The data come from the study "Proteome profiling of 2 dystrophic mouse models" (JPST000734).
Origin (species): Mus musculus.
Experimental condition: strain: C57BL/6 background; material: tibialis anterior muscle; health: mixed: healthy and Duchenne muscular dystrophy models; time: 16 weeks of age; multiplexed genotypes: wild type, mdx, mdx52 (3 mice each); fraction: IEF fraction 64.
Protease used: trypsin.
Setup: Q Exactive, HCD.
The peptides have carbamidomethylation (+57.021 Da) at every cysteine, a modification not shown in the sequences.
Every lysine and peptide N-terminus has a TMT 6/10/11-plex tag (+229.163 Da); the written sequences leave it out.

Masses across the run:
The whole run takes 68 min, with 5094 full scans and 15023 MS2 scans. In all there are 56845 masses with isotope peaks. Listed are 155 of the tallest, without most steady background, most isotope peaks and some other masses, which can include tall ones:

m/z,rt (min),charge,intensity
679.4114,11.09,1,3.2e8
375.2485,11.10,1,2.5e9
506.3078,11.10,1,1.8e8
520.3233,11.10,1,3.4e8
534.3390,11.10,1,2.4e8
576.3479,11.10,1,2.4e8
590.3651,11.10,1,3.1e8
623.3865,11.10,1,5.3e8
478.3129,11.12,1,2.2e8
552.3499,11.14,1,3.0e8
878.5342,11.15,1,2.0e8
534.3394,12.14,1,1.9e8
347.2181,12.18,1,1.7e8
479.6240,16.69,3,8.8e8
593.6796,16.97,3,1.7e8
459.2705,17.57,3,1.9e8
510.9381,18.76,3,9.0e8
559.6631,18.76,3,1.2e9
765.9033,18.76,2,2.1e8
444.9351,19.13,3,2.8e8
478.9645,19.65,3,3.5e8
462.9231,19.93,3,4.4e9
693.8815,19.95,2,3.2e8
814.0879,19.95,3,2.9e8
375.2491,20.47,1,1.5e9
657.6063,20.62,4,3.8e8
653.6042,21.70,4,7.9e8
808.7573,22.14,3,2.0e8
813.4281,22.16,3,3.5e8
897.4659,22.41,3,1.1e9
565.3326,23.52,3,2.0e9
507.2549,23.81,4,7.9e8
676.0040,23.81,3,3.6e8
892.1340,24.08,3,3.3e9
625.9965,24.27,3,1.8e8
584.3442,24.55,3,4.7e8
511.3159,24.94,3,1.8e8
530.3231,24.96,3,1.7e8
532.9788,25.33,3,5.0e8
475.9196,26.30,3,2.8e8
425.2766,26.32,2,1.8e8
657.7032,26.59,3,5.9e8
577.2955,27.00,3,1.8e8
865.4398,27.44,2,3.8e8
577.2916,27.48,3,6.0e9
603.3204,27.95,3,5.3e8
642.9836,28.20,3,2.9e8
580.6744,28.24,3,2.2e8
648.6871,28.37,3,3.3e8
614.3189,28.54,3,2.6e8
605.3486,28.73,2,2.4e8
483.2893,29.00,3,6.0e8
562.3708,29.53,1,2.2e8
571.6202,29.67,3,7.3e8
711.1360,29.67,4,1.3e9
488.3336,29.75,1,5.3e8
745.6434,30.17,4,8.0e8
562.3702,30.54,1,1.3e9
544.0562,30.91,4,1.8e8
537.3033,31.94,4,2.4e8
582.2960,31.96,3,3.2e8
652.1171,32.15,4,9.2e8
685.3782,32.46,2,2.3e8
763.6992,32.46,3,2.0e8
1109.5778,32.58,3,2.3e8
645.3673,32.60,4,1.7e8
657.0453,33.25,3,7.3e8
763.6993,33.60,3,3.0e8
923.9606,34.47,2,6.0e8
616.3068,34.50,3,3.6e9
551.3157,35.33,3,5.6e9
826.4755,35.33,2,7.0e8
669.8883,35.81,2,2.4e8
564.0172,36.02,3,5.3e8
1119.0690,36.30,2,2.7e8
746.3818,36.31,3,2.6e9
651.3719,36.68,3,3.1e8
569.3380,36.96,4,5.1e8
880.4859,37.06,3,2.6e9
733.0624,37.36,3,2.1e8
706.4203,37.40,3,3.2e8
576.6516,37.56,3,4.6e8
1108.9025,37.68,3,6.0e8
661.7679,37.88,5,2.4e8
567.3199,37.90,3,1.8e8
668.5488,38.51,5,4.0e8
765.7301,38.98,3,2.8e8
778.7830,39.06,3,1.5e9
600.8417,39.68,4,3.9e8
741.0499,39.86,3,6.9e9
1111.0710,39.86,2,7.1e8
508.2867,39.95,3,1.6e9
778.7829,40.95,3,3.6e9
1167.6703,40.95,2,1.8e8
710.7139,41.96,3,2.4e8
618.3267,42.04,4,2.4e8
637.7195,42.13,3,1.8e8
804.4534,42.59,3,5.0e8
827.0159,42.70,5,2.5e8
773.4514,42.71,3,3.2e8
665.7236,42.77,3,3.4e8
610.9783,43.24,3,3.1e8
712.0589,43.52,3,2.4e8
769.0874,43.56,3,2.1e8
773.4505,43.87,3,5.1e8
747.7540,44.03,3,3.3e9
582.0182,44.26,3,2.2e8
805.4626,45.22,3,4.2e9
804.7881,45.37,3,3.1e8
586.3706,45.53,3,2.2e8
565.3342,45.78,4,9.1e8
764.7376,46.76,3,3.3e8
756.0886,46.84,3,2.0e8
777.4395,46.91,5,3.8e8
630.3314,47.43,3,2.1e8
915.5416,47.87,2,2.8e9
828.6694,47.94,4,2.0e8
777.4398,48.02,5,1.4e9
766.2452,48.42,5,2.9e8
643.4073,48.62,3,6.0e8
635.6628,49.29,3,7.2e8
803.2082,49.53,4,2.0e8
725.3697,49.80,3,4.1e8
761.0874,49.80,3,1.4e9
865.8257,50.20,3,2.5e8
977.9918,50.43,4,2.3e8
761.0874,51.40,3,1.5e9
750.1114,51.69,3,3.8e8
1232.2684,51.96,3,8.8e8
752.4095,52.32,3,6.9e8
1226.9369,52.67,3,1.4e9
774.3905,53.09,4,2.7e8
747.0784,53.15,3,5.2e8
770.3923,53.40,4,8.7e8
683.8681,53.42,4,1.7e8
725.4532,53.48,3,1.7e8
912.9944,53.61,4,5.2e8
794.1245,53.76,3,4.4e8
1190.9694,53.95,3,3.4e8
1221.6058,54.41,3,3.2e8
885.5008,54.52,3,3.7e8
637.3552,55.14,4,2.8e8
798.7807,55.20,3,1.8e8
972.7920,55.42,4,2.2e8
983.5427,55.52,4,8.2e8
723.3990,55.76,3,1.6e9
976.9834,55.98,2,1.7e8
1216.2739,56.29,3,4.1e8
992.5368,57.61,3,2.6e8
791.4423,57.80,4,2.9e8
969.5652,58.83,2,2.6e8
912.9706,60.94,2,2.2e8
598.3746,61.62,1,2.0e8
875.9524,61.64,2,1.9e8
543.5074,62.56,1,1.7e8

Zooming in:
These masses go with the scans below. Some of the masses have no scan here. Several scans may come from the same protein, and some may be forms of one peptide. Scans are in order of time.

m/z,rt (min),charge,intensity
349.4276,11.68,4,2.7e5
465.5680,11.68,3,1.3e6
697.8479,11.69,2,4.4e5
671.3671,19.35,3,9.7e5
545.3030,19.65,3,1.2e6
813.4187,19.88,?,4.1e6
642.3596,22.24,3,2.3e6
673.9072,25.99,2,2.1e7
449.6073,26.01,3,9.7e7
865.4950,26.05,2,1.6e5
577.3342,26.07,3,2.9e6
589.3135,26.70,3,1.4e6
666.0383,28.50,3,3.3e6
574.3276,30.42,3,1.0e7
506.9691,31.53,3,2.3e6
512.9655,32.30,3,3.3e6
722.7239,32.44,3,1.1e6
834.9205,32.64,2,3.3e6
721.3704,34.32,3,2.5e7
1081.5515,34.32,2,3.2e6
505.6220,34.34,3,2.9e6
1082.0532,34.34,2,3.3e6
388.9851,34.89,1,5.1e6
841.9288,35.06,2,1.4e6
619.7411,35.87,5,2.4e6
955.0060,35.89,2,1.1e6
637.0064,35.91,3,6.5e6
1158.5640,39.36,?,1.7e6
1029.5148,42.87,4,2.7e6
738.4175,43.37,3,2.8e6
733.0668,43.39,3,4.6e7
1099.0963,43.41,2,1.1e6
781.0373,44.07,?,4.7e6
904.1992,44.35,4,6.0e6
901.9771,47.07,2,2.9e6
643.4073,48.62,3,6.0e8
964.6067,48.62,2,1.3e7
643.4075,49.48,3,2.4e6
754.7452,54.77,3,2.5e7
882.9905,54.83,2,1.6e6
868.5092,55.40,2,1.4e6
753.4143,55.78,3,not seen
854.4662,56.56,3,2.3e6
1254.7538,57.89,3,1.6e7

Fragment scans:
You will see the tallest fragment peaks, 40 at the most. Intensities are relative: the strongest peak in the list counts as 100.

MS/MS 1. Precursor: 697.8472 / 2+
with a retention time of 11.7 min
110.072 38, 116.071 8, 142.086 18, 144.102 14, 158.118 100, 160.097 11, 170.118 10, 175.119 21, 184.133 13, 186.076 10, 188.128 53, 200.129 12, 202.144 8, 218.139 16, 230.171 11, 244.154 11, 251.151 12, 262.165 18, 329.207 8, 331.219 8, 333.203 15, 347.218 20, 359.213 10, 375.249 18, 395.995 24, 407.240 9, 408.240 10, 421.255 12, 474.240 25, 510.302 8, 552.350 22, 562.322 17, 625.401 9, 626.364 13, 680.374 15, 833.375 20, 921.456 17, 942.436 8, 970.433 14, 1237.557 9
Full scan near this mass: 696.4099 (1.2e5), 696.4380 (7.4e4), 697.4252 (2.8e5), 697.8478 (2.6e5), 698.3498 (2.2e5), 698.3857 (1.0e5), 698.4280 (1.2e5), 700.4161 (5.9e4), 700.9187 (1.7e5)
Assignment: EDTEEHHLR
Assignment confidence: 0.99
Protein: Heterogeneous nuclear ribonucleoproteins A2/B1 (Hnrnpa2b1, O88569) (or a close relative)
Ions assigned:
- 175.119: y1
- 562.322: y4
- 921.456: y7
- 359.213: b1
- 474.240: b2
- 833.375: b5
- 970.433: b6
- 408.240: y3-NH3
- 331.219: a1
- 942.436: a6
- 110.072: imm. H
- 230.171: tag ion

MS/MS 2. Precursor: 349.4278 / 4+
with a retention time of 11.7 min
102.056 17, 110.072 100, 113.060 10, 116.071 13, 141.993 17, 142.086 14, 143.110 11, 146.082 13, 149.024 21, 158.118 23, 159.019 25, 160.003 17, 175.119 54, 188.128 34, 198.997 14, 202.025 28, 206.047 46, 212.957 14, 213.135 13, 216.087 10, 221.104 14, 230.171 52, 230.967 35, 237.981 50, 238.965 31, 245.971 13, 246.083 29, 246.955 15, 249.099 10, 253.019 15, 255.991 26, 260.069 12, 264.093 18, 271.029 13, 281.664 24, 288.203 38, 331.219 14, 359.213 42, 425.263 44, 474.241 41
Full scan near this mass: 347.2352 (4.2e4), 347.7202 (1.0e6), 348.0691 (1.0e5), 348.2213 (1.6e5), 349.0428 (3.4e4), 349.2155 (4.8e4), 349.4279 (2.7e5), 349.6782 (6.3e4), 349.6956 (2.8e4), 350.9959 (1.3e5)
The same neutral mass as scan 1, in a different charge state and at about the same time. The peaks in common include scan 1's b1, b2 and y1.
Assignment: EDTEEHHLR
Assignment confidence: 0.99
Protein: Heterogeneous nuclear ribonucleoproteins A2/B1 (Hnrnpa2b1, O88569) (or a close relative)
Ions assigned:
- 175.119: y1
- 288.203: y2
- 425.263: y3
- 213.135: y3 2+
- 281.664: y4 2+
- 359.213: b1
- 474.241: b2
- 331.219: a1
- 102.056: imm. E
- 110.072: imm. H
- 230.171: tag ion

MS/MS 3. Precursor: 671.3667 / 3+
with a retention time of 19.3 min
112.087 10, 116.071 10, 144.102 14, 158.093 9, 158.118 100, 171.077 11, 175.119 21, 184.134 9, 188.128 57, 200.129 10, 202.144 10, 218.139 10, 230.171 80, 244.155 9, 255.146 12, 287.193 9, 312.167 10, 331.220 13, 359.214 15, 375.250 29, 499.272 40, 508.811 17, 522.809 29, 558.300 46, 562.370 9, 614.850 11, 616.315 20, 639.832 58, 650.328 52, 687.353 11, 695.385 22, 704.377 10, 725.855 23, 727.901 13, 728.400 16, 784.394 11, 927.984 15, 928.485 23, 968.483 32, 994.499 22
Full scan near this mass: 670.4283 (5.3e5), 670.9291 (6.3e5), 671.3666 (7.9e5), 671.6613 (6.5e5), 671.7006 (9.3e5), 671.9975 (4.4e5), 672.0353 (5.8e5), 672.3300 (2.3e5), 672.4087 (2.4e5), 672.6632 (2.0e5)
Assignment: EQEAKPSPEPAAGSR
Assignment confidence: 0.99
Protein: Zinc finger protein 703 (Znf703, P0CL69)
Ions assigned:
- 175.119: y1
- 558.300: y6
- 784.394: y8
- 968.483: y10
- 359.214: b1
- 616.315: b3
- 687.353: b4
- 522.809: b5 2+
- 614.850: b7 2+
- 727.901: b9 2+
- 158.093: y1-NH3
- 331.220: a1
- 112.087: imm. R-NH3
- 230.171: tag ion
- 728.400: b9 2+ M+1

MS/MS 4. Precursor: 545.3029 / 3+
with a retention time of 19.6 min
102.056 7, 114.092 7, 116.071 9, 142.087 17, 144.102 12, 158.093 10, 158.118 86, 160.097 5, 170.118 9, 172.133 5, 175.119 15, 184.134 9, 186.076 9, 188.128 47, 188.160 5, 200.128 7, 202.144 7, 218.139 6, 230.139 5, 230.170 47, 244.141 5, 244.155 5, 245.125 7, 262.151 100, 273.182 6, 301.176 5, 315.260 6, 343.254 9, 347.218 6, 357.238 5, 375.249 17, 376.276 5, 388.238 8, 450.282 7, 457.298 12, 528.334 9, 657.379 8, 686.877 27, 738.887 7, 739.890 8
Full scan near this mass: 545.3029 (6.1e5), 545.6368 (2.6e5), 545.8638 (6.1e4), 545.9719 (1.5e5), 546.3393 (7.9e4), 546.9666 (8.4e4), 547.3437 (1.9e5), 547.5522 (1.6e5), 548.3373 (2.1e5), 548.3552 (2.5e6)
Assignment: LNAENEKDSR
Assignment confidence: 0.99
Protein: Autophagy-related protein 16-1 (Atg16l1, Q8C0J2)
Ions assigned:
- 175.119: y1
- 262.151: y2
- 343.254: b1
- 457.298: b2
- 528.334: b3
- 657.379: b4
- 686.877: b8 2+
- 158.093: y1-NH3
- 244.141: y2-H2O
- 245.125: y2-NH3
- 315.260: a1
- 102.056: imm. E
- 230.170: tag ion

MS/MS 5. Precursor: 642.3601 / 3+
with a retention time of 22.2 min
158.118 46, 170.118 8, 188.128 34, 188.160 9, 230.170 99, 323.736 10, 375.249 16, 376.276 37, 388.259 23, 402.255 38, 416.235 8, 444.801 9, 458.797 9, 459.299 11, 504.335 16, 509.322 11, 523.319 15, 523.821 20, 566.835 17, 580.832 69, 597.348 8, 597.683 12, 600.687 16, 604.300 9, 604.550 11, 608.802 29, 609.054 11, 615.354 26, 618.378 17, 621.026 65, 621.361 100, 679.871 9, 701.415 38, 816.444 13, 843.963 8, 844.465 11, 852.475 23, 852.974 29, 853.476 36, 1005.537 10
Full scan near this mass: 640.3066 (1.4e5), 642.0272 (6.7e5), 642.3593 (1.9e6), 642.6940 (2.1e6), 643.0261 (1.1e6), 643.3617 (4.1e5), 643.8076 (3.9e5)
Assignment: SKELEDM[Oxidation]NQK
Assignment confidence: 0.99
Protein: Troponin I, fast skeletal muscle (Tnni2, P13412)
Ions assigned:
- 376.276: y1
- 504.335: y2
- 618.378: y3
- 402.255: b3 2+
- 458.797: b4 2+
- 523.319: b5 2+
- 580.832: b6 2+
- 701.415: y4-CH4SO
- 816.444: y5-CH4SO
- 621.026: parent-CH4SO 3+
- 230.170: tag ion
- 621.361: parent-CH4SO 3+ M+1

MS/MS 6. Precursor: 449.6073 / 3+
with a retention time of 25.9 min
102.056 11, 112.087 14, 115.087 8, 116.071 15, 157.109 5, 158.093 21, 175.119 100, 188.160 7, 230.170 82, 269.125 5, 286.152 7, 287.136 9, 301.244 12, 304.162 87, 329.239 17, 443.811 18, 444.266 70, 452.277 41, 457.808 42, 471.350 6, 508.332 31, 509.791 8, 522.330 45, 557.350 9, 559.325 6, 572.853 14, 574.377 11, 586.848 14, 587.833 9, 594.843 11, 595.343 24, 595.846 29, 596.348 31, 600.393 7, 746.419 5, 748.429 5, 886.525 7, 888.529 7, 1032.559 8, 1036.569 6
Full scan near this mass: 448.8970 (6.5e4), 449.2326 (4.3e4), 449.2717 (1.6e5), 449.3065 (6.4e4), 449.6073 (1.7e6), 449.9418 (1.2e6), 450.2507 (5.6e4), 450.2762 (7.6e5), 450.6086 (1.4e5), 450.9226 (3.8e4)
Assignment: VDLKEER
Assignment confidence: 0.99
Protein: Cardiomyopathy-associated protein 5 (Cmya5, Q70KF4)
Ions assigned:
- 175.119: y1
- 304.162: y2
- 452.277: y5 2+
- 509.791: y6 2+
- 329.239: b1
- 444.266: b2
- 557.350: b3
- 457.808: b4 2+
- 522.330: b5 2+
- 586.848: b6 2+
- 157.109: y1-H2O
- 158.093: y1-NH3
- 286.152: y2-H2O
- 287.136: y2-NH3
- 886.525: y5-NH3
- 301.244: a1
- 471.350: internal LK
- 600.393: internal LKE
- 102.056: imm. E
- 112.087: imm. R-NH3
- 230.170: tag ion

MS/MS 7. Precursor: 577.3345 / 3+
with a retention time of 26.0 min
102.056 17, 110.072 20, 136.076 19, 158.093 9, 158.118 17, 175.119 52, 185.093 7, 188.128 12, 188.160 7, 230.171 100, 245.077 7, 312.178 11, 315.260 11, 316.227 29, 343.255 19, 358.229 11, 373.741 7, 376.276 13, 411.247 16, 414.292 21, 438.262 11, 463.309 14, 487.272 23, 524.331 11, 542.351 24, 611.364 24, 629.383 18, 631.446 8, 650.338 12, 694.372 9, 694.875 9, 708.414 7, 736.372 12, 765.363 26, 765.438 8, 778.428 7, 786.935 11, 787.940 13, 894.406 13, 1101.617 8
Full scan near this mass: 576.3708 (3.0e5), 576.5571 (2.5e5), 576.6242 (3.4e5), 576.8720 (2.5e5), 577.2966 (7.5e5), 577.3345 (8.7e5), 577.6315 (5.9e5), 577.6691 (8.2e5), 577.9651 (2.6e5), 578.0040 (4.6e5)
Assignment: LAQSPEEDKVR
Assignment confidence: 0.99
Protein: Cardiomyopathy-associated protein 5 (Cmya5, Q70KF4)
Ions assigned:
- 175.119: y1
- 631.446: y3
- 316.227: y3 2+
- 373.741: y4 2+
- 438.262: y5 2+
- 1101.617: y7
- 694.372: y10 2+
- 343.255: b1
- 414.292: b2
- 542.351: b3
- 629.383: b4
- 158.093: y1-NH3
- 650.338: y9-NH3 2+
- 315.260: a1
- 185.093: internal SP
- 245.077: internal ED
- 102.056: imm. E
- 230.171: tag ion
- 694.875: y10 2+ M+1

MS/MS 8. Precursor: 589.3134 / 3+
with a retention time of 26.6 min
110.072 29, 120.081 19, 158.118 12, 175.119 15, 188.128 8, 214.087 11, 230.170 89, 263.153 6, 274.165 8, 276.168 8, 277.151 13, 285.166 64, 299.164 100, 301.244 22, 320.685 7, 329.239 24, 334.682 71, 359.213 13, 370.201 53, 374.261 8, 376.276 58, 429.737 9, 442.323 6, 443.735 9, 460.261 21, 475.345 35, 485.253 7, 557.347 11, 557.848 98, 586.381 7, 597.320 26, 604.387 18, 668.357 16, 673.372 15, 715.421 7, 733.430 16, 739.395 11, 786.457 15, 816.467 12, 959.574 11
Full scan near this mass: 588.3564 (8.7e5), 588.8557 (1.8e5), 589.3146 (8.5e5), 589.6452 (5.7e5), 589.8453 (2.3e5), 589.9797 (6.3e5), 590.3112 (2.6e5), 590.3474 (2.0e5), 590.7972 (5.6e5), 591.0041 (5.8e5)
Assignment: ETHAAFM[Oxidation]EEVK
Assignment confidence: 0.99
Protein: Dystrophin-related protein 2 (Drp2, Q05AA6)
Ions assigned:
- 376.276: y1
- 475.345: y2
- 604.387: y3
- 733.430: y4
- 359.213: b1
- 460.261: b2
- 597.320: b3
- 299.164: b3 2+
- 668.357: b4
- 334.682: b4 2+
- 739.395: b5
- 370.201: b5 2+
- 443.735: b6 2+
- 586.381: y3-H2O
- 715.421: y4-H2O
- 816.467: y5-CH4SO
- 110.072: imm. H
- 120.081: imm. F
- 230.170: tag ion

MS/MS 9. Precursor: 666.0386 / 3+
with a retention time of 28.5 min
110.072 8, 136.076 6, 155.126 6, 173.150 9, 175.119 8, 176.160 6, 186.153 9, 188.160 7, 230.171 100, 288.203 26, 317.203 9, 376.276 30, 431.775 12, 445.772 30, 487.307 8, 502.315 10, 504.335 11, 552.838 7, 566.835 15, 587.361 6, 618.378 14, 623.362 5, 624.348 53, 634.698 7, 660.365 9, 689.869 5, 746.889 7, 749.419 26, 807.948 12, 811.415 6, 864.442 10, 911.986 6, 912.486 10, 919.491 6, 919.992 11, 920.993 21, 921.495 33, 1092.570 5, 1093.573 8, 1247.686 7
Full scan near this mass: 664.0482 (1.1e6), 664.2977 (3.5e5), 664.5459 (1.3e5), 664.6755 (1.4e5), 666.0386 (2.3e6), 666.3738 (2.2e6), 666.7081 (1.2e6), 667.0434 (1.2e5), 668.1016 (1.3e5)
Relative to scan 5, the neutral mass is about 71.04 Da heavier. The peaks in common include scan 5's y1, y2 and y3.
Assignment: SSKELEDMNQK
Assignment confidence: 0.99
Protein: Troponin I, fast skeletal muscle (Tnni2, P13412)
Ions assigned:
- 376.276: y1
- 504.335: y2
- 618.378: y3
- 749.419: y4
- 864.442: y5
- 317.203: b1
- 445.772: b4 2+
- 502.315: b5 2+
- 566.835: b6 2+
- 1247.686: b7
- 624.348: b7 2+
- 689.869: b8 2+
- 746.889: b9 2+
- 487.307: y2-NH3
- 660.365: parent-NH3 3+
- 230.171: tag ion

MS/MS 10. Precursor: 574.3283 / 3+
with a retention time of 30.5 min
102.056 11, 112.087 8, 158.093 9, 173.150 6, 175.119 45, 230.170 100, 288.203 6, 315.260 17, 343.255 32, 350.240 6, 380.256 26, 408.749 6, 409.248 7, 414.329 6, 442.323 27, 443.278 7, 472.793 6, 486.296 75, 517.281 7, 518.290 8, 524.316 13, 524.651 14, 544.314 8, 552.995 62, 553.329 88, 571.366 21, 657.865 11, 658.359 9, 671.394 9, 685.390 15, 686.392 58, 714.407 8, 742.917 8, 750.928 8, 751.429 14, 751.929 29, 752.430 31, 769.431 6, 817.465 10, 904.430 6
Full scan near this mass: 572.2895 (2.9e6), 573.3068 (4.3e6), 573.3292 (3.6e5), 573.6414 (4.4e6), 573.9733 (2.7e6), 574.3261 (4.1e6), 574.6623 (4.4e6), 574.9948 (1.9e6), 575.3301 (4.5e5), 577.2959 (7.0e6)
Assignment: LVEDM[Oxidation]ENKIR
Assignment confidence: 0.99
Protein: F-actin-capping protein subunit beta (Capzb, P47757)
Ions assigned:
- 175.119: y1
- 288.203: y2
- 380.256: y4 2+
- 518.290: y6 2+
- 343.255: b1
- 442.323: b2
- 571.366: b3
- 686.392: b4
- 158.093: y1-NH3
- 486.296: y6-CH4SO 2+
- 769.431: b5-CH4SO
- 315.260: a1
- 414.329: a2
- 552.995: parent-CH4SO 3+
- 102.056: imm. E
- 112.087: imm. R-NH3
- 230.170: tag ion
- 553.329: parent-CH4SO 3+ M+1

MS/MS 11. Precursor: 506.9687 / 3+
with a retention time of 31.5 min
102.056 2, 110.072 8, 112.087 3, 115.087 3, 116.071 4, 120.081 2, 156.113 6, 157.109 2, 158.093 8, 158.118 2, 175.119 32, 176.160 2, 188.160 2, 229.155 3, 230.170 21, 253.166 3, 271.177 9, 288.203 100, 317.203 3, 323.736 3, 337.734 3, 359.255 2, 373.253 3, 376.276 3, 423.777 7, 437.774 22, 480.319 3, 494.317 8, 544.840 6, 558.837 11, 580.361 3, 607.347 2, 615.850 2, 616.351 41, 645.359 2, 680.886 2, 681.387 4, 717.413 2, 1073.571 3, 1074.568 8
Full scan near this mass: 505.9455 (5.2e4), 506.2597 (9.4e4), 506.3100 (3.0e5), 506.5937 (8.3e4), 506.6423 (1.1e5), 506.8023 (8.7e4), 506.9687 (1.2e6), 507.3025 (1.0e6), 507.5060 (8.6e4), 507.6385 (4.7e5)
Assignment: SKAELEDLR
Assignment confidence: 0.99
Protein: E3 ubiquitin-protein ligase BRE1A (Rnf20, Q5DTM8)
Ions assigned:
- 175.119: y1
- 288.203: y2
- 645.359: y5
- 317.203: b1
- 337.734: b2 2+
- 373.253: b3 2+
- 437.774: b4 2+
- 494.317: b5 2+
- 558.837: b6 2+
- 616.351: b7 2+
- 157.109: y1-H2O
- 158.093: y1-NH3
- 271.177: y2-NH3
- 607.347: b7-H2O 2+
- 102.056: imm. E
- 112.087: imm. R-NH3
- 230.170: tag ion

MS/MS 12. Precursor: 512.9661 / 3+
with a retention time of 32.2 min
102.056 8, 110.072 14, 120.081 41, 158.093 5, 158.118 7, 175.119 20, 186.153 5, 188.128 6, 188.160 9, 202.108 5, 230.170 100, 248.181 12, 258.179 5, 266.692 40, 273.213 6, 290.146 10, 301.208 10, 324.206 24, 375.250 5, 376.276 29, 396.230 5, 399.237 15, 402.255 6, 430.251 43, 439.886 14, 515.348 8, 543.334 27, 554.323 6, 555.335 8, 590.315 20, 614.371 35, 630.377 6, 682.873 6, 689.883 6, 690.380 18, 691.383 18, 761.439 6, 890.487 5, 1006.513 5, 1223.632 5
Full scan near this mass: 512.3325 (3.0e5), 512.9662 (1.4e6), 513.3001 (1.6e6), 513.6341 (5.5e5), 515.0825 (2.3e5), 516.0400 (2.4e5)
Assignment: AEIAFEDRK
Assignment confidence: 0.99
Protein: Filamin-C (Flnc, Q8VHX6)
Ions assigned:
- 376.276: y1
- 266.692: y2 2+
- 324.206: y3 2+
- 554.323: y7 2+
- 301.208: b1
- 430.251: b2
- 543.334: b3
- 614.371: b4
- 761.439: b5
- 890.487: b6
- 258.179: y2-NH3 2+
- 630.377: y3-NH3
- 273.213: a1
- 402.255: a2
- 102.056: imm. E
- 120.081: imm. F
- 230.170: tag ion

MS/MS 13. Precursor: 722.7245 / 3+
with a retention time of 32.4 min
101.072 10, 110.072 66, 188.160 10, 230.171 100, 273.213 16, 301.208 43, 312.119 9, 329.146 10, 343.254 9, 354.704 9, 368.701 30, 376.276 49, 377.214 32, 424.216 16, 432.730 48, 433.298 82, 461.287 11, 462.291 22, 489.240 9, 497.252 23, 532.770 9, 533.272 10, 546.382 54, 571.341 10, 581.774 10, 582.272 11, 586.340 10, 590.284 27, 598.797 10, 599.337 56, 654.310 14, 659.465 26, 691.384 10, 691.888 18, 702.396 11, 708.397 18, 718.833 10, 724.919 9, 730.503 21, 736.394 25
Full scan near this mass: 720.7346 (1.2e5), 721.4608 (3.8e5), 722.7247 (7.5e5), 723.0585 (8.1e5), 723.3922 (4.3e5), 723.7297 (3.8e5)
Assignment: APSNHQEADQEALLGK
Assignment confidence: 0.99
Protein: Equilibrative nucleoside transporter 3 (Slc29a3, Q99P65)
Ions assigned:
- 376.276: y1
- 433.298: y2
- 546.382: y3
- 659.465: y4
- 730.503: y5
- 301.208: b1
- 599.337: b4
- 736.394: b5
- 368.701: b5 2+
- 432.730: b6 2+
- 497.252: b7 2+
- 532.770: b8 2+
- 590.284: b9 2+
- 654.310: b10 2+
- 718.833: b11 2+
- 424.216: b6-NH3 2+
- 581.774: b9-NH3 2+
- 273.213: a1
- 571.341: a4
- 708.397: a5
- 329.146: internal QEA
- 101.072: imm. Q
- 110.072: imm. H
- 230.171: tag ion
- 533.272: b8 2+ M+1
- 582.272: b9-NH3 2+ M+1

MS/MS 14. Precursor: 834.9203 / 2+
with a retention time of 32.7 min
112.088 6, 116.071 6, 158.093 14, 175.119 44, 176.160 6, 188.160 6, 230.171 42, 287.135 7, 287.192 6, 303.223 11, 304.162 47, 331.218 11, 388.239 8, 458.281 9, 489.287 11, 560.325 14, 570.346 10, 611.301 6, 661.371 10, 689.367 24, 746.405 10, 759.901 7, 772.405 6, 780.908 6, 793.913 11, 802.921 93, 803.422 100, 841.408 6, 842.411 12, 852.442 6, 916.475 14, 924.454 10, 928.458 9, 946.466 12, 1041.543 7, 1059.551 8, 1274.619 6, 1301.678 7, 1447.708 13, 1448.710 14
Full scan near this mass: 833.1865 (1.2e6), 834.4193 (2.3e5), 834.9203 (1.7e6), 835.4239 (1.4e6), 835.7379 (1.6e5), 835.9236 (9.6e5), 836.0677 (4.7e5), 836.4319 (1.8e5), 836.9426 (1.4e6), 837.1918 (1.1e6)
Assignment: TGTAEM[Oxidation]SSILEER
Assignment confidence: 0.99
Protein: ATP synthase F(1) complex subunit alpha, mitochondrial (Atp5f1a, Q03265)
Ions assigned:
- 175.119: y1
- 304.162: y2
- 746.405: y6
- 331.218: b1
- 388.239: b2
- 489.287: b3
- 560.325: b4
- 689.367: b5
- 158.093: y1-NH3
- 287.135: y2-NH3
- 916.475: y8-CH4SO
- 1274.619: y12-CH4SO
- 772.405: b6-CH4SO
- 946.466: b8-CH4SO
- 1059.551: b9-CH4SO
- 1301.678: b11-CH4SO
- 303.223: a1
- 661.371: a5
- 802.921: parent-CH4SO 2+
- 112.088: imm. R-NH3
- 230.171: tag ion
- 803.422: parent-CH4SO 2+ M+1

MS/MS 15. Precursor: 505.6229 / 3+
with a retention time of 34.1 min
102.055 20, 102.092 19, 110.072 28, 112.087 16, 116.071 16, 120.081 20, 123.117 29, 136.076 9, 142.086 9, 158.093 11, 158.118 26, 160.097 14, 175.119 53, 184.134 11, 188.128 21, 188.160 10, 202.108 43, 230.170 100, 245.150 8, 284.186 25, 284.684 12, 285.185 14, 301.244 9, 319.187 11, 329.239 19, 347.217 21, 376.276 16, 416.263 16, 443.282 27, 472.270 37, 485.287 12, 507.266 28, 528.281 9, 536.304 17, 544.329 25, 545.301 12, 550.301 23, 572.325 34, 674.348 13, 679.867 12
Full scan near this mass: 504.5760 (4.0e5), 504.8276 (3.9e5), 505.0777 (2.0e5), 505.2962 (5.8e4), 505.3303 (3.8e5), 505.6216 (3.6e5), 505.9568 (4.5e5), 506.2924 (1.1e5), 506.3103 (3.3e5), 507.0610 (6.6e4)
Assignment: VNELREELQR
Assignment confidence: 0.99
Protein: Heterogeneous nuclear ribonucleoprotein U-like protein 1 (Hnrnpul1, Q8VDM6)
Ions assigned:
- 175.119: y1
- 416.263: y3
- 545.301: y4
- 674.348: y5
- 472.270: y7 2+
- 329.239: b1
- 443.282: b2
- 572.325: b3
- 550.301: b7 2+
- 158.093: y1-NH3
- 528.281: y4-NH3
- 301.244: a1
- 544.329: a3
- 102.055: imm. E
- 112.087: imm. R-NH3
- 230.170: tag ion

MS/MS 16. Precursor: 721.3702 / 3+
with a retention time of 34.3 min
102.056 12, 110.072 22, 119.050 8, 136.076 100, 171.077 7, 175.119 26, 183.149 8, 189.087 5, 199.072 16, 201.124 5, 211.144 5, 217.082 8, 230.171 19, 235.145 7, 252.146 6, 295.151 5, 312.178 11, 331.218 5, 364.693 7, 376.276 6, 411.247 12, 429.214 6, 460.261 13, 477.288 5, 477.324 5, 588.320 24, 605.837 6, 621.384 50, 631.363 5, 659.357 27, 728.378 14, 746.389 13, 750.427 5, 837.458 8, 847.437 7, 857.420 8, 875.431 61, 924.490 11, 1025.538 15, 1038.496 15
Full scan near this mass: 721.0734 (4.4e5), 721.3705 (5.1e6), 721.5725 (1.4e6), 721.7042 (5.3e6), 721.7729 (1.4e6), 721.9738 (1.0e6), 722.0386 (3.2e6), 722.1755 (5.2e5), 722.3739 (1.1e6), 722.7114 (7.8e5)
Assignment: TEQASEYVTSSEPIVHR
Assignment confidence: 0.99
Protein: Cardiomyopathy-associated protein 5 (Cmya5, Q70KF4)
Ions assigned:
- 175.119: y1
- 312.178: y2
- 411.247: y3
- 621.384: y5
- 750.427: y6
- 837.458: y7
- 924.490: y8
- 1025.538: y9
- 331.218: b1
- 460.261: b2
- 588.320: b3
- 659.357: b4
- 746.389: b5
- 875.431: b6
- 1038.496: b7
- 295.151: y2-NH3
- 728.378: b5-H2O
- 857.420: b6-H2O
- 631.363: a4
- 847.437: a6
- 171.077: internal TS-H2O
- 183.149: internal PI-CO
- 189.087: internal TS
- 199.072: internal SE-H2O
- 201.124: internal VT
- 211.144: internal PI
- 217.082: internal SE
- 102.056: imm. E
- 110.072: imm. H
- 136.076: imm. Y
- 230.171: tag ion

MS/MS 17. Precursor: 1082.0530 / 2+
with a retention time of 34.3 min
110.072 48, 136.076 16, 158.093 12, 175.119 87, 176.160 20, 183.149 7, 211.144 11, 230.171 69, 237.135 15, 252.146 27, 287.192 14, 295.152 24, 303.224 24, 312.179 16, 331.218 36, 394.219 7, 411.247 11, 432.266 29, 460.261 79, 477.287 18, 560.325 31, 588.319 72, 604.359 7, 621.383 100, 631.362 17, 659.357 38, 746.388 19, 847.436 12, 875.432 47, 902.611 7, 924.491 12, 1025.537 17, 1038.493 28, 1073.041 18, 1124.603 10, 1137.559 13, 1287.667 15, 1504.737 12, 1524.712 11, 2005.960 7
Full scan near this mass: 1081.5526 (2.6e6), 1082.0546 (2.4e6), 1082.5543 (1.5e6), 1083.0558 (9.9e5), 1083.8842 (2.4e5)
Assignment: TEQASEYVTSSEPIVHR selected as M+1
Assignment confidence: 0.99
Protein: Cardiomyopathy-associated protein 5 (Cmya5, Q70KF4)
Ions assigned:
- 175.119: y1
- 312.179: y2
- 411.247: y3
- 621.383: y5
- 924.491: y8
- 1025.537: y9
- 1124.603: y10
- 1287.667: y11
- 331.218: b1
- 460.261: b2
- 588.319: b3
- 659.357: b4
- 746.388: b5
- 875.432: b6
- 1038.493: b7
- 1137.559: b8
- 158.093: y1-NH3
- 295.152: y2-NH3
- 394.219: y3-NH3
- 604.359: y5-NH3
- 303.224: a1
- 432.266: a2
- 560.325: a3
- 631.362: a4
- 847.436: a6
- 1073.041: parent-NH3 2+
- 183.149: internal PI-CO
- 211.144: internal PI
- 237.135: internal VH
- 110.072: imm. H
- 136.076: imm. Y
- 230.171: tag ion

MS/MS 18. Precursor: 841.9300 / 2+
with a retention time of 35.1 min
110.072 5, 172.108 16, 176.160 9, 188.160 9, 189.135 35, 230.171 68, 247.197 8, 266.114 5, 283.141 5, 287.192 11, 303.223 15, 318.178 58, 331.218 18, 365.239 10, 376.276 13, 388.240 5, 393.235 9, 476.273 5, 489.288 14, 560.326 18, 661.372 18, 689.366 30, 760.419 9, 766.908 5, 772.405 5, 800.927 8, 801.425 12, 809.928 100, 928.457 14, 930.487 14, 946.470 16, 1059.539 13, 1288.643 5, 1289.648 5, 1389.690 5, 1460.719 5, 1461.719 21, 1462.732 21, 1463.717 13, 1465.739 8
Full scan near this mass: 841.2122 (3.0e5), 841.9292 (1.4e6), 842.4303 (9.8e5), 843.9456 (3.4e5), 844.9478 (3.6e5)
Against scan 14, the neutral mass is about 14.02 Da heavier. The peaks in common include that scan's b1, b2, b3, b4 and b5. Moved by the same mass: that scan's y1 to 189.135, y2 to 318.178, y6 to 760.419.
Assignment: TGTAEM[Oxidation]SSILEER[Methyl]
Assignment confidence: 0.85
Protein: ATP synthase F(1) complex subunit alpha, mitochondrial (Atp5f1a, Q03265)
Ions assigned:
- 189.135: y1
- 318.178: y2
- 760.419: y6
- 331.218: b1
- 388.240: b2
- 489.288: b3
- 560.326: b4
- 689.366: b5
- 172.108: y1-NH3
- 930.487: y8-CH4SO
- 1059.539: y9-CH4SO
- 1288.643: y12-CH4SO
- 772.405: b6-CH4SO
- 946.470: b8-CH4SO
- 303.223: a1
- 661.372: a5
- 809.928: parent-CH4SO 2+
- 230.171: tag ion
- 1289.648: y12-CH4SO M+1

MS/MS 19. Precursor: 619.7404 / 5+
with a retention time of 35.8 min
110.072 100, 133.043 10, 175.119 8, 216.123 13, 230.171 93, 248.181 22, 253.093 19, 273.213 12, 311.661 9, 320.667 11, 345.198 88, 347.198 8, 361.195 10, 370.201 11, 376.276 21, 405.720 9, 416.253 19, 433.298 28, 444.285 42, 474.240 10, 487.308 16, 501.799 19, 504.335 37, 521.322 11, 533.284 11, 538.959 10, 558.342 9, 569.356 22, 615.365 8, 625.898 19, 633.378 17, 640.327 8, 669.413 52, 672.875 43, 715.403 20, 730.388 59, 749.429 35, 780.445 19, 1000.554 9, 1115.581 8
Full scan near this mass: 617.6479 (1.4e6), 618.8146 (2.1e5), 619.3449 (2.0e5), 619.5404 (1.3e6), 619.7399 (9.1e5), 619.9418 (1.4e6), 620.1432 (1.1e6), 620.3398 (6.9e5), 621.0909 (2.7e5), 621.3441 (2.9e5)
Assignment: N[Deamidated]EKPLTSDDHCSLKFEAGK selected as M+1
Assignment confidence: 0.90
Protein: Myomesin-1 (Myom1, Q62234)
Ions assigned:
- 376.276: y1
- 433.298: y2
- 504.335: y3
- 633.378: y4
- 780.445: y5
- 569.356: y6 2+
- 625.898: y7 2+
- 669.413: y8 2+
- 749.429: y9 2+
- 345.198: b1
- 474.240: b2
- 416.253: b3 2+
- 521.322: b5 2+
- 615.365: b7 2+
- 672.875: b8 2+
- 730.388: b9 2+
- 487.308: y3-NH3
- 253.093: internal DH
- 110.072: imm. H
- 133.043: imm. C(cam)
- 230.171: tag ion

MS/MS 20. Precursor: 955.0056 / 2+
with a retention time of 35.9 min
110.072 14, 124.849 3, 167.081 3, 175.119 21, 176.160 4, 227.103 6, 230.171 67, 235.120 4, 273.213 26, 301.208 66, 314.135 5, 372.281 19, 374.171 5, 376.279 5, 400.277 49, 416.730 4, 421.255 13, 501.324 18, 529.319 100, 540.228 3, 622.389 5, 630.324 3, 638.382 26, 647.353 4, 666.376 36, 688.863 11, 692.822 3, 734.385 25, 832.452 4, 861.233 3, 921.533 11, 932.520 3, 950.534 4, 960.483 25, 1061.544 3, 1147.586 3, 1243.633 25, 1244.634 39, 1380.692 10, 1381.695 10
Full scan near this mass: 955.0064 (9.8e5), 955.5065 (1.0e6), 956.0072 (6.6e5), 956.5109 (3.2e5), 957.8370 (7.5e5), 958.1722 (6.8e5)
Assignment: AVEHPSVPESPEFVR
Assignment confidence: 0.99
Protein: StAR-related lipid transfer protein 7, mitochondrial (Stard7, Q8R1R3)
Ions assigned:
- 175.119: y1
- 421.255: y3
- 647.353: y5
- 734.385: y6
- 960.483: y8
- 1243.633: y11
- 1380.692: y12
- 301.208: b1
- 400.277: b2
- 529.319: b3
- 666.376: b4
- 630.324: y5-NH3
- 832.452: b6-H2O
- 273.213: a1
- 372.281: a2
- 501.324: a3
- 638.382: a4
- 227.103: internal PE
- 235.120: internal HP
- 314.135: internal PES
- 374.171: internal PEF
- 540.228: internal PESPE
- 110.072: imm. H
- 230.171: tag ion
- 1381.695: y12 M+1

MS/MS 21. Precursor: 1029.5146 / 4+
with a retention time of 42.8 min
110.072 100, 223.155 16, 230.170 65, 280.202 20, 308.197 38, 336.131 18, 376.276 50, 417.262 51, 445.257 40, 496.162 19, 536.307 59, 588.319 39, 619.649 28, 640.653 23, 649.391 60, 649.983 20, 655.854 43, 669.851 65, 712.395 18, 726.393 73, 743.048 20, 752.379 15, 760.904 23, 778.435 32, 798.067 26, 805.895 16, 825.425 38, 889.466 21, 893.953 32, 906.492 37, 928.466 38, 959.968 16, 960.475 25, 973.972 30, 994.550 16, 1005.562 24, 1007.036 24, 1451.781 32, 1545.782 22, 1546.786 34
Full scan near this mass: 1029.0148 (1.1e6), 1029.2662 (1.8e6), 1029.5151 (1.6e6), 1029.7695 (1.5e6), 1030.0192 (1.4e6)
Assignment: ESEKENYLSEHCPPLHIPGSMSEVQELCK
Assignment confidence: 0.90
Protein: Troponin I, fast skeletal muscle (Tnni2, P13412)
Ions assigned:
- 376.276: y1
- 536.307: y2
- 649.391: y3
- 778.435: y4
- 906.492: y5
- 1005.562: y6
- 588.319: b6 2+
- 669.851: b7 2+
- 1451.781: b8
- 726.393: b8 2+
- 889.466: y5-NH3
- 760.904: b9-H2O 2+
- 825.425: b10-H2O 2+
- 893.953: b11-H2O 2+
- 973.972: b12-H2O 2+
- 308.197: internal PPL
- 445.257: internal PPLH
- 110.072: imm. H
- 230.170: tag ion

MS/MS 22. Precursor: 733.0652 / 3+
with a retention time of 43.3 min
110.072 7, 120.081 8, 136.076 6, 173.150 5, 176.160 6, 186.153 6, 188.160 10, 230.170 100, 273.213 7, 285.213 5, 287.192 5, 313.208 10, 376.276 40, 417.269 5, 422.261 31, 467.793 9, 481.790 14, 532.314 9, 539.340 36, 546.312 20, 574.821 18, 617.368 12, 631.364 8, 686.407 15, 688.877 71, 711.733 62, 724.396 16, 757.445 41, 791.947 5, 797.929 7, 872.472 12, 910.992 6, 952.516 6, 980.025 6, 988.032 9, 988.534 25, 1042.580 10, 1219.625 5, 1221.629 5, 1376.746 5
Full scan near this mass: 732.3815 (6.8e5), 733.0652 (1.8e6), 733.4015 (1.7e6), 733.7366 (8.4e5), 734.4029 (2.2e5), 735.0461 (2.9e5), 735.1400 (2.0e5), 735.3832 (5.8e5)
Assignment: M[Oxidation]YKEEGLN[Deamidated]AFYK
Assignment confidence: 0.99
Protein: Solute carrier family 25 member 3 (Slc25a3, Q8VEM8)
Ions assigned:
- 376.276: y1
- 539.340: y2
- 686.407: y3
- 757.445: y4
- 872.472: y5
- 1042.580: y7
- 910.992: y11 2+
- 1376.746: b8-CH4SO
- 711.733: parent-CH4SO 3+
- 120.081: imm. F
- 136.076: imm. Y
- 230.170: tag ion

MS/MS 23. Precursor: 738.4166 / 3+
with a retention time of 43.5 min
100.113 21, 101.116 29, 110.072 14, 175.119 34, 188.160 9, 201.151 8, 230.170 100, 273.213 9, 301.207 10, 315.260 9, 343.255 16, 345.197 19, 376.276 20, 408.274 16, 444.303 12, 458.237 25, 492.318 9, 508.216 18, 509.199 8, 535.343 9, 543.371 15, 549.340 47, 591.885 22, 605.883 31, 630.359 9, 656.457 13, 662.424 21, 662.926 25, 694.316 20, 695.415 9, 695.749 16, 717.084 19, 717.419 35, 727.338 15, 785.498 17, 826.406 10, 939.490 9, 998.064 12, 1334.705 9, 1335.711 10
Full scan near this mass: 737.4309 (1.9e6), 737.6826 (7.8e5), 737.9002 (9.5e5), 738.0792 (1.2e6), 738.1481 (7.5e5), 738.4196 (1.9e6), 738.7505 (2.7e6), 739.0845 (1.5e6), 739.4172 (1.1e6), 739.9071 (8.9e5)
Assignment: DLKPANILVM[Oxidation]GEGPER
Assignment confidence: 0.99
Protein: Cyclin-dependent kinase 8 (Cdk8, Q8R3L8) (or a close relative)
Ions assigned:
- 175.119: y1
- 458.237: y4
- 345.197: b1
- 408.274: b3 2+
- 492.318: b5 2+
- 549.340: b6 2+
- 605.883: b7 2+
- 662.424: b8 2+
- 727.338: y7-CH4SO
- 826.406: y8-CH4SO
- 939.490: y9-CH4SO
- 1334.705: y13-CH4SO
- 717.084: parent-CH4SO 3+
- 230.170: tag ion
- 662.926: b8 2+ M+1
- 717.419: parent-CH4SO 3+ M+1
- 1335.711: y13-CH4SO M+1

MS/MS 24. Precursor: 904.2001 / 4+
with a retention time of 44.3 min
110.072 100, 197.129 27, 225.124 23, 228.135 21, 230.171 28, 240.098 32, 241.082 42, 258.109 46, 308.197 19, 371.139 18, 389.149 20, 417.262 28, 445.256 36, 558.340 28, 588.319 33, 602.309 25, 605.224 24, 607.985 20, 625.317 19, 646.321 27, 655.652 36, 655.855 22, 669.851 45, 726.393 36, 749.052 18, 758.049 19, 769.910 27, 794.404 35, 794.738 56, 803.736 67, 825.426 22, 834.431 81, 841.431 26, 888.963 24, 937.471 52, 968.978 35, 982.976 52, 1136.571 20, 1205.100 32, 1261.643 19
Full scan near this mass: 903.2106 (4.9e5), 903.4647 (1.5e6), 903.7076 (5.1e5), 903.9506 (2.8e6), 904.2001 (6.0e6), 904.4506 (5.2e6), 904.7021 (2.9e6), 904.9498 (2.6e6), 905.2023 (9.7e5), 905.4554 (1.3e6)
Against scan 21, the neutral mass is about 501.26 Da lighter. Recurring here: that scan's b6 2+, b7 2+ and b8 2+.
Assignment: ESEKENYLSEHCPPLHIP[Oxidation]GSMSEVQEL
Assignment confidence: 0.55
Alternative assignments: ESEKENYLSEHCPPLHIPGSM[Oxidation]SEVQEL [0.20]
The site of the modification is ambiguous.
Protein: Troponin I, fast skeletal muscle (Tnni2, P13412), if the peptide is right
Ions assigned, taking the likeliest candidate:
- 588.319: b6 2+
- 669.851: b7 2+
- 726.393: b8 2+
- 769.910: b9 2+
- 834.431: b10 2+
- 602.309: b11 3+
- 982.976: b12 2+
- 655.652: b12 3+
- 1136.571: b15 2+
- 758.049: b15 3+
- 1205.100: b16 2+
- 803.736: b16 3+
- 1261.643: b17 2+
- 841.431: b17 3+
- 228.135: internal VQ
- 240.098: internal QE-H2O
- 258.109: internal QE
- 308.197: internal PPL
- 389.149: internal P[Oxidation]GSM
- 445.256: internal PPLH
- 558.340: internal PPLHI
- 605.224: internal P[Oxidation]GSMSE
- 110.072: imm. H
- 230.171: tag ion

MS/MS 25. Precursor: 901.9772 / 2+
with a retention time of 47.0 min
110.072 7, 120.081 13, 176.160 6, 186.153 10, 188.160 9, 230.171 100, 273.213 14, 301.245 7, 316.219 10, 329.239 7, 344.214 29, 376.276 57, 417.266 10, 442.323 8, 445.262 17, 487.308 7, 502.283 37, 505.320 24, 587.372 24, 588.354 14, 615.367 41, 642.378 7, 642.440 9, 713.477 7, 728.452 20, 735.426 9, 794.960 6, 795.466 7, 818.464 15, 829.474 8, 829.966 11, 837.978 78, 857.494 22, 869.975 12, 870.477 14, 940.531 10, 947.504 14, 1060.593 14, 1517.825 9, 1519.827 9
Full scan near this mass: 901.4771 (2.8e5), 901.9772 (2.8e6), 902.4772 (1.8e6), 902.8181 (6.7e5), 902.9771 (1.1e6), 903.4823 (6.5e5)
Assignment: NTGIIEM[Oxidation]FM[Oxidation]EK
Assignment confidence: 0.99
Protein: Myomesin-1 (Myom1, Q62234)
Ions assigned:
- 376.276: y1
- 505.320: y2
- 344.214: b1
- 445.262: b2
- 502.283: b3
- 615.367: b4
- 728.452: b5
- 857.494: b6
- 487.308: y2-H2O
- 588.354: y3-CH4SO
- 735.426: y4-CH4SO
- 940.531: b7-CH4SO
- 316.219: a1
- 417.266: a2
- 587.372: a4
- 869.975: parent-CH4SO 2+
- 120.081: imm. F
- 230.171: tag ion
- 870.477: parent-CH4SO 2+ M+1

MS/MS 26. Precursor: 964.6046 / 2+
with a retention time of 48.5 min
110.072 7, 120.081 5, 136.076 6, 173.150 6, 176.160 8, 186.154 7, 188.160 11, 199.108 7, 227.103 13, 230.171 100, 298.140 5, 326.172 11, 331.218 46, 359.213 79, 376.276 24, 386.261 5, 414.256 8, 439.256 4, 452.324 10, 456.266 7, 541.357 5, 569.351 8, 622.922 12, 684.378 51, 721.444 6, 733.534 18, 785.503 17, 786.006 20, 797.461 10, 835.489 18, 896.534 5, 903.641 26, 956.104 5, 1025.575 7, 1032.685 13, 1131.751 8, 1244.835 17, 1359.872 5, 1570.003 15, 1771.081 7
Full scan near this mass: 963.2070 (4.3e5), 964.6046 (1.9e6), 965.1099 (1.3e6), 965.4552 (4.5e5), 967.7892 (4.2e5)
Assignment: EPIDIVEGIKK
Assignment confidence: 0.99
Protein: Succinate--CoA ligase [ADP-forming] subunit beta, mitochondrial (Sucla2, Q9Z2I9)
Ions assigned:
- 376.276: y1
- 733.534: y2
- 903.641: y4
- 1032.685: y5
- 1131.751: y6
- 1244.835: y7
- 622.922: y7 2+
- 1359.872: y8
- 1570.003: y10
- 785.503: y10 2+
- 359.213: b1
- 456.266: b2
- 569.351: b3
- 684.378: b4
- 797.461: b5
- 896.534: b6
- 1025.575: b7
- 331.218: a1
- 541.357: a3
- 326.172: internal PID
- 439.256: internal PIDI
- 230.171: tag ion
- 786.006: y10 2+ M+1

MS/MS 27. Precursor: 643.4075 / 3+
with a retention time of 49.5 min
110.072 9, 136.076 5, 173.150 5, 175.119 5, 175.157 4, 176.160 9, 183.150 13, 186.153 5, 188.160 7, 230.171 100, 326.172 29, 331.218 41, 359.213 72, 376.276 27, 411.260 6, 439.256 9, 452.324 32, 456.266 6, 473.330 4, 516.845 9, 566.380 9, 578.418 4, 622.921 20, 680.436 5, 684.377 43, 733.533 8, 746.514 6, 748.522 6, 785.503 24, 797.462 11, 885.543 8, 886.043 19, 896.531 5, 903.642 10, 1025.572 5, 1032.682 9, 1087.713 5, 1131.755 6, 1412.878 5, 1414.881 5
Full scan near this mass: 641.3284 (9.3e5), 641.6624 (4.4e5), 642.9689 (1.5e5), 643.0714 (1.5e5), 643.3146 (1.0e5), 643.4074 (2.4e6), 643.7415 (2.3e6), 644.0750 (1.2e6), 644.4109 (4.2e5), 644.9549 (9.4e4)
Same neutral mass as scan 26, at another charge. Recurring here: that scan's b7, y1, y2, y4, y5, y6, y7 2+ and y10 2+.
Assignment: EPIDIVEGIKK
Assignment confidence: 0.99
Protein: Succinate--CoA ligase [ADP-forming] subunit beta, mitochondrial (Sucla2, Q9Z2I9)
Ions assigned:
- 376.276: y1
- 733.533: y2
- 903.642: y4
- 452.324: y4 2+
- 1032.682: y5
- 516.845: y5 2+
- 1131.755: y6
- 566.380: y6 2+
- 622.921: y7 2+
- 680.436: y8 2+
- 785.503: y10 2+
- 359.213: b1
- 456.266: b2
- 684.377: b4
- 797.462: b5
- 896.531: b6
- 1025.572: b7
- 331.218: a1
- 326.172: internal PID
- 439.256: internal PIDI
- 230.171: tag ion

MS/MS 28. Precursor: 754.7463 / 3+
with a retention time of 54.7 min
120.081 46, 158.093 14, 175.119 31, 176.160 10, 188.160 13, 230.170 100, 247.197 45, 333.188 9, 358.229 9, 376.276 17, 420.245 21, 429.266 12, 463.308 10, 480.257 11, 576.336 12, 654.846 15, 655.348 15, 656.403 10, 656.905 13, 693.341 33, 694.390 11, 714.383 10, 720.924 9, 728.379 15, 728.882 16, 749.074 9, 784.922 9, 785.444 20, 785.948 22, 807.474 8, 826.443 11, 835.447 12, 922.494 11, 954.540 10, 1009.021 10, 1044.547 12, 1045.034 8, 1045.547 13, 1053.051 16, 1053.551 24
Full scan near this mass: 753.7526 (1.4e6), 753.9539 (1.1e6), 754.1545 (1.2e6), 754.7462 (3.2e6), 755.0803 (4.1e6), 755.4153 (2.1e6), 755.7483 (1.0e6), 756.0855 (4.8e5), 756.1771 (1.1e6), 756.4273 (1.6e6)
Assignment: W[Trp->Kynurenin]GTDEEKFITIFGTR
Assignment confidence: 0.90
Protein: Annexin A5 (Anxa5, P48036)
Ions assigned:
- 175.119: y1
- 333.188: y3
- 480.257: y4
- 694.390: y6
- 807.474: y7
- 954.540: y8
- 656.403: y9 2+
- 720.924: y10 2+
- 785.444: y11 2+
- 420.245: b1
- 693.341: b4
- 654.846: b7 2+
- 728.379: b8 2+
- 784.922: b9 2+
- 835.447: b10 2+
- 158.093: y1-NH3
- 826.443: b10-H2O 2+
- 749.074: parent-NH3 3+
- 120.081: imm. F
- 230.170: tag ion
- 655.348: b7 2+ M+1
- 656.905: y9 2+ M+1
- 728.882: b8 2+ M+1
- 785.948: y11 2+ M+1

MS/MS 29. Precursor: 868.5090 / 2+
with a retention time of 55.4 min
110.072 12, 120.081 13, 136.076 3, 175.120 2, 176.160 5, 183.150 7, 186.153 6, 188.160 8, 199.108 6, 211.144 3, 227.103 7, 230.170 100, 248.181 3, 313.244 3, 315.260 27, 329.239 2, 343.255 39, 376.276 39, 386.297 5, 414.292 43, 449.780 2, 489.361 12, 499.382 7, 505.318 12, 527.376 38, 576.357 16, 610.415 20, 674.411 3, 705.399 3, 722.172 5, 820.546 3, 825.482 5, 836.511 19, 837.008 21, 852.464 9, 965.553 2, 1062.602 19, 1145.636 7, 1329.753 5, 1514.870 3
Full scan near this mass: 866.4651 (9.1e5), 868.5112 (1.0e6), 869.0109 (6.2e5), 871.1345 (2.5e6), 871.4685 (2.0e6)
Assignment: IALM[Oxidation]PLFQ[Deamidated]AEK
Assignment confidence: 0.99
Protein: NADH dehydrogenase [ubiquinone] 1 alpha subcomplex subunit 13 (Ndufa13, Q9ERS2)
Ions assigned:
- 376.276: y1
- 505.318: y2
- 576.357: y3
- 705.399: y4
- 852.464: y5
- 965.553: y6
- 1062.602: y7
- 343.255: b1
- 414.292: b2
- 527.376: b3
- 674.411: b4
- 1145.636: y8-CH4SO
- 610.415: b4-CH4SO
- 820.546: b6-CH4SO
- 315.260: a1
- 386.297: a2
- 499.382: a3
- 836.511: parent-CH4SO 2+
- 183.150: internal PL-CO
- 211.144: internal PL
- 120.081: imm. F
- 230.170: tag ion
- 837.008: parent-CH4SO 2+ M+1

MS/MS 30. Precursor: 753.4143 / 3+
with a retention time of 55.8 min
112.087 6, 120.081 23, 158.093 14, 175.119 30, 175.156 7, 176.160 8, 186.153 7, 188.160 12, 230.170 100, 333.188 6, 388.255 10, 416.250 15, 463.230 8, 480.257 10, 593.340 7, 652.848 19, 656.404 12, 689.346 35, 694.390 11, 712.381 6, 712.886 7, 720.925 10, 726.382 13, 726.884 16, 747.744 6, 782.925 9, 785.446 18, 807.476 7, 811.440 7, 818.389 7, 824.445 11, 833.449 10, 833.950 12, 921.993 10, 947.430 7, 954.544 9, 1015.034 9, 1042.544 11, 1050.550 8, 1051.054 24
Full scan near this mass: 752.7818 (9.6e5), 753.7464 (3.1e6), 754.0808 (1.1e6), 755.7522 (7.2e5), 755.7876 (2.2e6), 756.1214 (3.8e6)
Against scan 28, the neutral mass is about 4.00 Da lighter. Shared peaks include scan 28's y3, y4, y6, y7, y8, y9 2+, y10 2+ and y11 2+. Shifted by that mass, divided by the ion's charge: scan 28's b1 to 416.250, b4 to 689.346, b7 2+ to 652.848, b8 2+ to 726.382, b9 2+ to 782.925.
Assignment: WGTDEEKFITIFGTR
Assignment confidence: 0.99
Protein: Annexin A5 (Anxa5, P48036)
Ions assigned:
- 175.119: y1
- 333.188: y3
- 480.257: y4
- 593.340: y5
- 694.390: y6
- 807.476: y7
- 954.544: y8
- 656.404: y9 2+
- 720.925: y10 2+
- 785.446: y11 2+
- 921.993: y14 2+
- 416.250: b1
- 689.346: b4
- 818.389: b5
- 947.430: b6
- 652.848: b7 2+
- 726.382: b8 2+
- 782.925: b9 2+
- 833.449: b10 2+
- 158.093: y1-NH3
- 463.230: y4-NH3
- 833.950: y12-H2O 2+
- 824.445: b10-H2O 2+
- 388.255: a1
- 747.744: parent-NH3 3+
- 112.087: imm. R-NH3
- 120.081: imm. F
- 230.170: tag ion
- 726.884: b8 2+ M+1

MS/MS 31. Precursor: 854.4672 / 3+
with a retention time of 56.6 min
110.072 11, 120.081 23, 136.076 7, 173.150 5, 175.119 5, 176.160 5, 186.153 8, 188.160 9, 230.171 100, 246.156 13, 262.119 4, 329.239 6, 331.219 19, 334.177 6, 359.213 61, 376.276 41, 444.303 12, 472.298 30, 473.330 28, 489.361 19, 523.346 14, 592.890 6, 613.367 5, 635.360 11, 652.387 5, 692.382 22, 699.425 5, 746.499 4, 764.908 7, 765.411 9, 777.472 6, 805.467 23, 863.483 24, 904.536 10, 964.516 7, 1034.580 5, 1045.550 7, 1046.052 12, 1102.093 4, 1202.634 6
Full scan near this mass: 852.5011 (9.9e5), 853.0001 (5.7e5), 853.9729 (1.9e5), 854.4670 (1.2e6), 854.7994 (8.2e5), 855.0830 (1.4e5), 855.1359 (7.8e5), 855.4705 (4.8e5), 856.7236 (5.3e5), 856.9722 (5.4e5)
Assignment: EIYGLVETFNFRPNEFK
Assignment confidence: 0.99
Protein: ATP synthase mitochondrial F1 complex assembly factor 1 (Atpaf1, Q811I0)
Ions assigned:
- 376.276: y1
- 523.346: y2
- 652.387: y3
- 863.483: y5
- 764.908: y10 2+
- 1045.550: y15 2+
- 1102.093: y16 2+
- 359.213: b1
- 472.298: b2
- 635.360: b3
- 692.382: b4
- 805.467: b5
- 904.536: b6
- 331.219: a1
- 444.303: a2
- 777.472: a5
- 262.119: internal FN
- 334.177: internal IYG
- 120.081: imm. F
- 136.076: imm. Y
- 230.171: tag ion
- 765.411: y10 2+ M+1
- 1046.052: y15 2+ M+1

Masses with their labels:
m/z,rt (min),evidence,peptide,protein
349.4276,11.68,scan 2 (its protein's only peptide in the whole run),EDTEEHHLR,Hnrnpa2b1 (or a close relative) (rests on one peptide)
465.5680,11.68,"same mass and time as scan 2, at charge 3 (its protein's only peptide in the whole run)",EDTEEHHLR,Hnrnpa2b1 (or a close relative) (rests on one peptide)
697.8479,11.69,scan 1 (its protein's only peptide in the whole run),EDTEEHHLR,Hnrnpa2b1 (or a close relative) (rests on one peptide)
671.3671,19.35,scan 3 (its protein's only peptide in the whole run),EQEAKPSPEPAAGSR,Znf703 (rests on one peptide)
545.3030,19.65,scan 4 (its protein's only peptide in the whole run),LNAENEKDSR,Atg16l1 (rests on one peptide)
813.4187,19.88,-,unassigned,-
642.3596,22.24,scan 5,SKELEDM[Oxidation]NQK,Tnni2
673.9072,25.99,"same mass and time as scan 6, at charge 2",VDLKEER,Cmya5
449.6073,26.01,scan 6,VDLKEER,Cmya5
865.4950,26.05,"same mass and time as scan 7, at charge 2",LAQSPEEDKVR,Cmya5
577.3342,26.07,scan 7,LAQSPEEDKVR,Cmya5
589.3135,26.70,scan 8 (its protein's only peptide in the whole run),ETHAAFM[Oxidation]EEVK,Drp2 (rests on one peptide)
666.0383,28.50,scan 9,SSKELEDMNQK,Tnni2
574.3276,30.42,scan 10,LVEDM[Oxidation]ENKIR,Capzb
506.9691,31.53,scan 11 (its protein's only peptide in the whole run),SKAELEDLR,Rnf20 (rests on one peptide)
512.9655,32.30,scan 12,AEIAFEDRK,Flnc
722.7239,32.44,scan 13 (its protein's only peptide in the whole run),APSNHQEADQEALLGK,Slc29a3 (rests on one peptide)
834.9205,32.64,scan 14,TGTAEM[Oxidation]SSILEER,Atp5f1a
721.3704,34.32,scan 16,TEQASEYVTSSEPIVHR,Cmya5
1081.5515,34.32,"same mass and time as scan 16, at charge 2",TEQASEYVTSSEPIVHR,Cmya5
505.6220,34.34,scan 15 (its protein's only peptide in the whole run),VNELREELQR,Hnrnpul1 (rests on one peptide)
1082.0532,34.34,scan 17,TEQASEYVTSSEPIVHR selected as M+1,Cmya5
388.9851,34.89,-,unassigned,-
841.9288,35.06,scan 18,TGTAEM[Oxidation]SSILEER[Methyl],Atp5f1a
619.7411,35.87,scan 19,N[Deamidated]EKPLTSDDHCSLKFEAGK selected as M+1,Myom1
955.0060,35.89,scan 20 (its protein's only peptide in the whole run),AVEHPSVPESPEFVR,Stard7 (rests on one peptide)
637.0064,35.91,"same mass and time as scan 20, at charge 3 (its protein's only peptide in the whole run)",AVEHPSVPESPEFVR,Stard7 (rests on one peptide)
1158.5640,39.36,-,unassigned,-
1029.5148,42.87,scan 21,ESEKENYLSEHCPPLHIPGSMSEVQELCK,Tnni2
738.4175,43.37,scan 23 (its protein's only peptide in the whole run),DLKPANILVM[Oxidation]GEGPER,Cdk8 (or a close relative) (rests on one peptide)
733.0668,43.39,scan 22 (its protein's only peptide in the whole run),M[Oxidation]YKEEGLN[Deamidated]AFYK,Slc25a3 (rests on one peptide)
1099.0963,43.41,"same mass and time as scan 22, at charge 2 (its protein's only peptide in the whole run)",M[Oxidation]YKEEGLN[Deamidated]AFYK,Slc25a3 (rests on one peptide)
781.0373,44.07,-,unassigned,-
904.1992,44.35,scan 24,ESEKENYLSEHCPPLHIP[Oxidation]GSMSEVQEL (uncertain),"Tnni2, if the peptide is right"
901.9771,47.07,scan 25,NTGIIEM[Oxidation]FM[Oxidation]EK,Myom1
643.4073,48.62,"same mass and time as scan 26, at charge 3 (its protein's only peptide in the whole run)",EPIDIVEGIKK,Sucla2 (rests on one peptide)
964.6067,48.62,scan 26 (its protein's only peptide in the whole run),EPIDIVEGIKK,Sucla2 (rests on one peptide)
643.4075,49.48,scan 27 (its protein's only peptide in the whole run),EPIDIVEGIKK,Sucla2 (rests on one peptide)
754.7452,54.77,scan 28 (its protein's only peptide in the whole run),W[Trp->Kynurenin]GTDEEKFITIFGTR,Anxa5 (rests on one peptide)
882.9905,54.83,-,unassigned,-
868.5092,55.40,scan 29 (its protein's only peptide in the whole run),IALM[Oxidation]PLFQ[Deamidated]AEK,Ndufa13 (rests on one peptide)
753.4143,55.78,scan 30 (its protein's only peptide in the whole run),WGTDEEKFITIFGTR,Anxa5 (rests on one peptide)
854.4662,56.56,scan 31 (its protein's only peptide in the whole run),EIYGLVETFNFRPNEFK,Atpaf1 (rests on one peptide)
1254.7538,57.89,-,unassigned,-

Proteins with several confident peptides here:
- Scans 5, 9 and 21: 3 peptides of Troponin I, fast skeletal muscle (Tnni2, P13412). These scans cover residues 38-66 and 89-99 of its 182 residues. Scan 24 may belong here too.
- Scans 6, 7, 16 and 17: 3 peptides of Cardiomyopathy-associated protein 5 (Cmya5, Q70KF4). These scans cover residues 286-296, 466-482 and 2438-2444 of its 3739 residues.
- Scans 19 and 25: 2 peptides of Myomesin-1 (Myom1, Q62234). These scans cover residues 1279-1289 and 1591-1609 of its 1667 residues.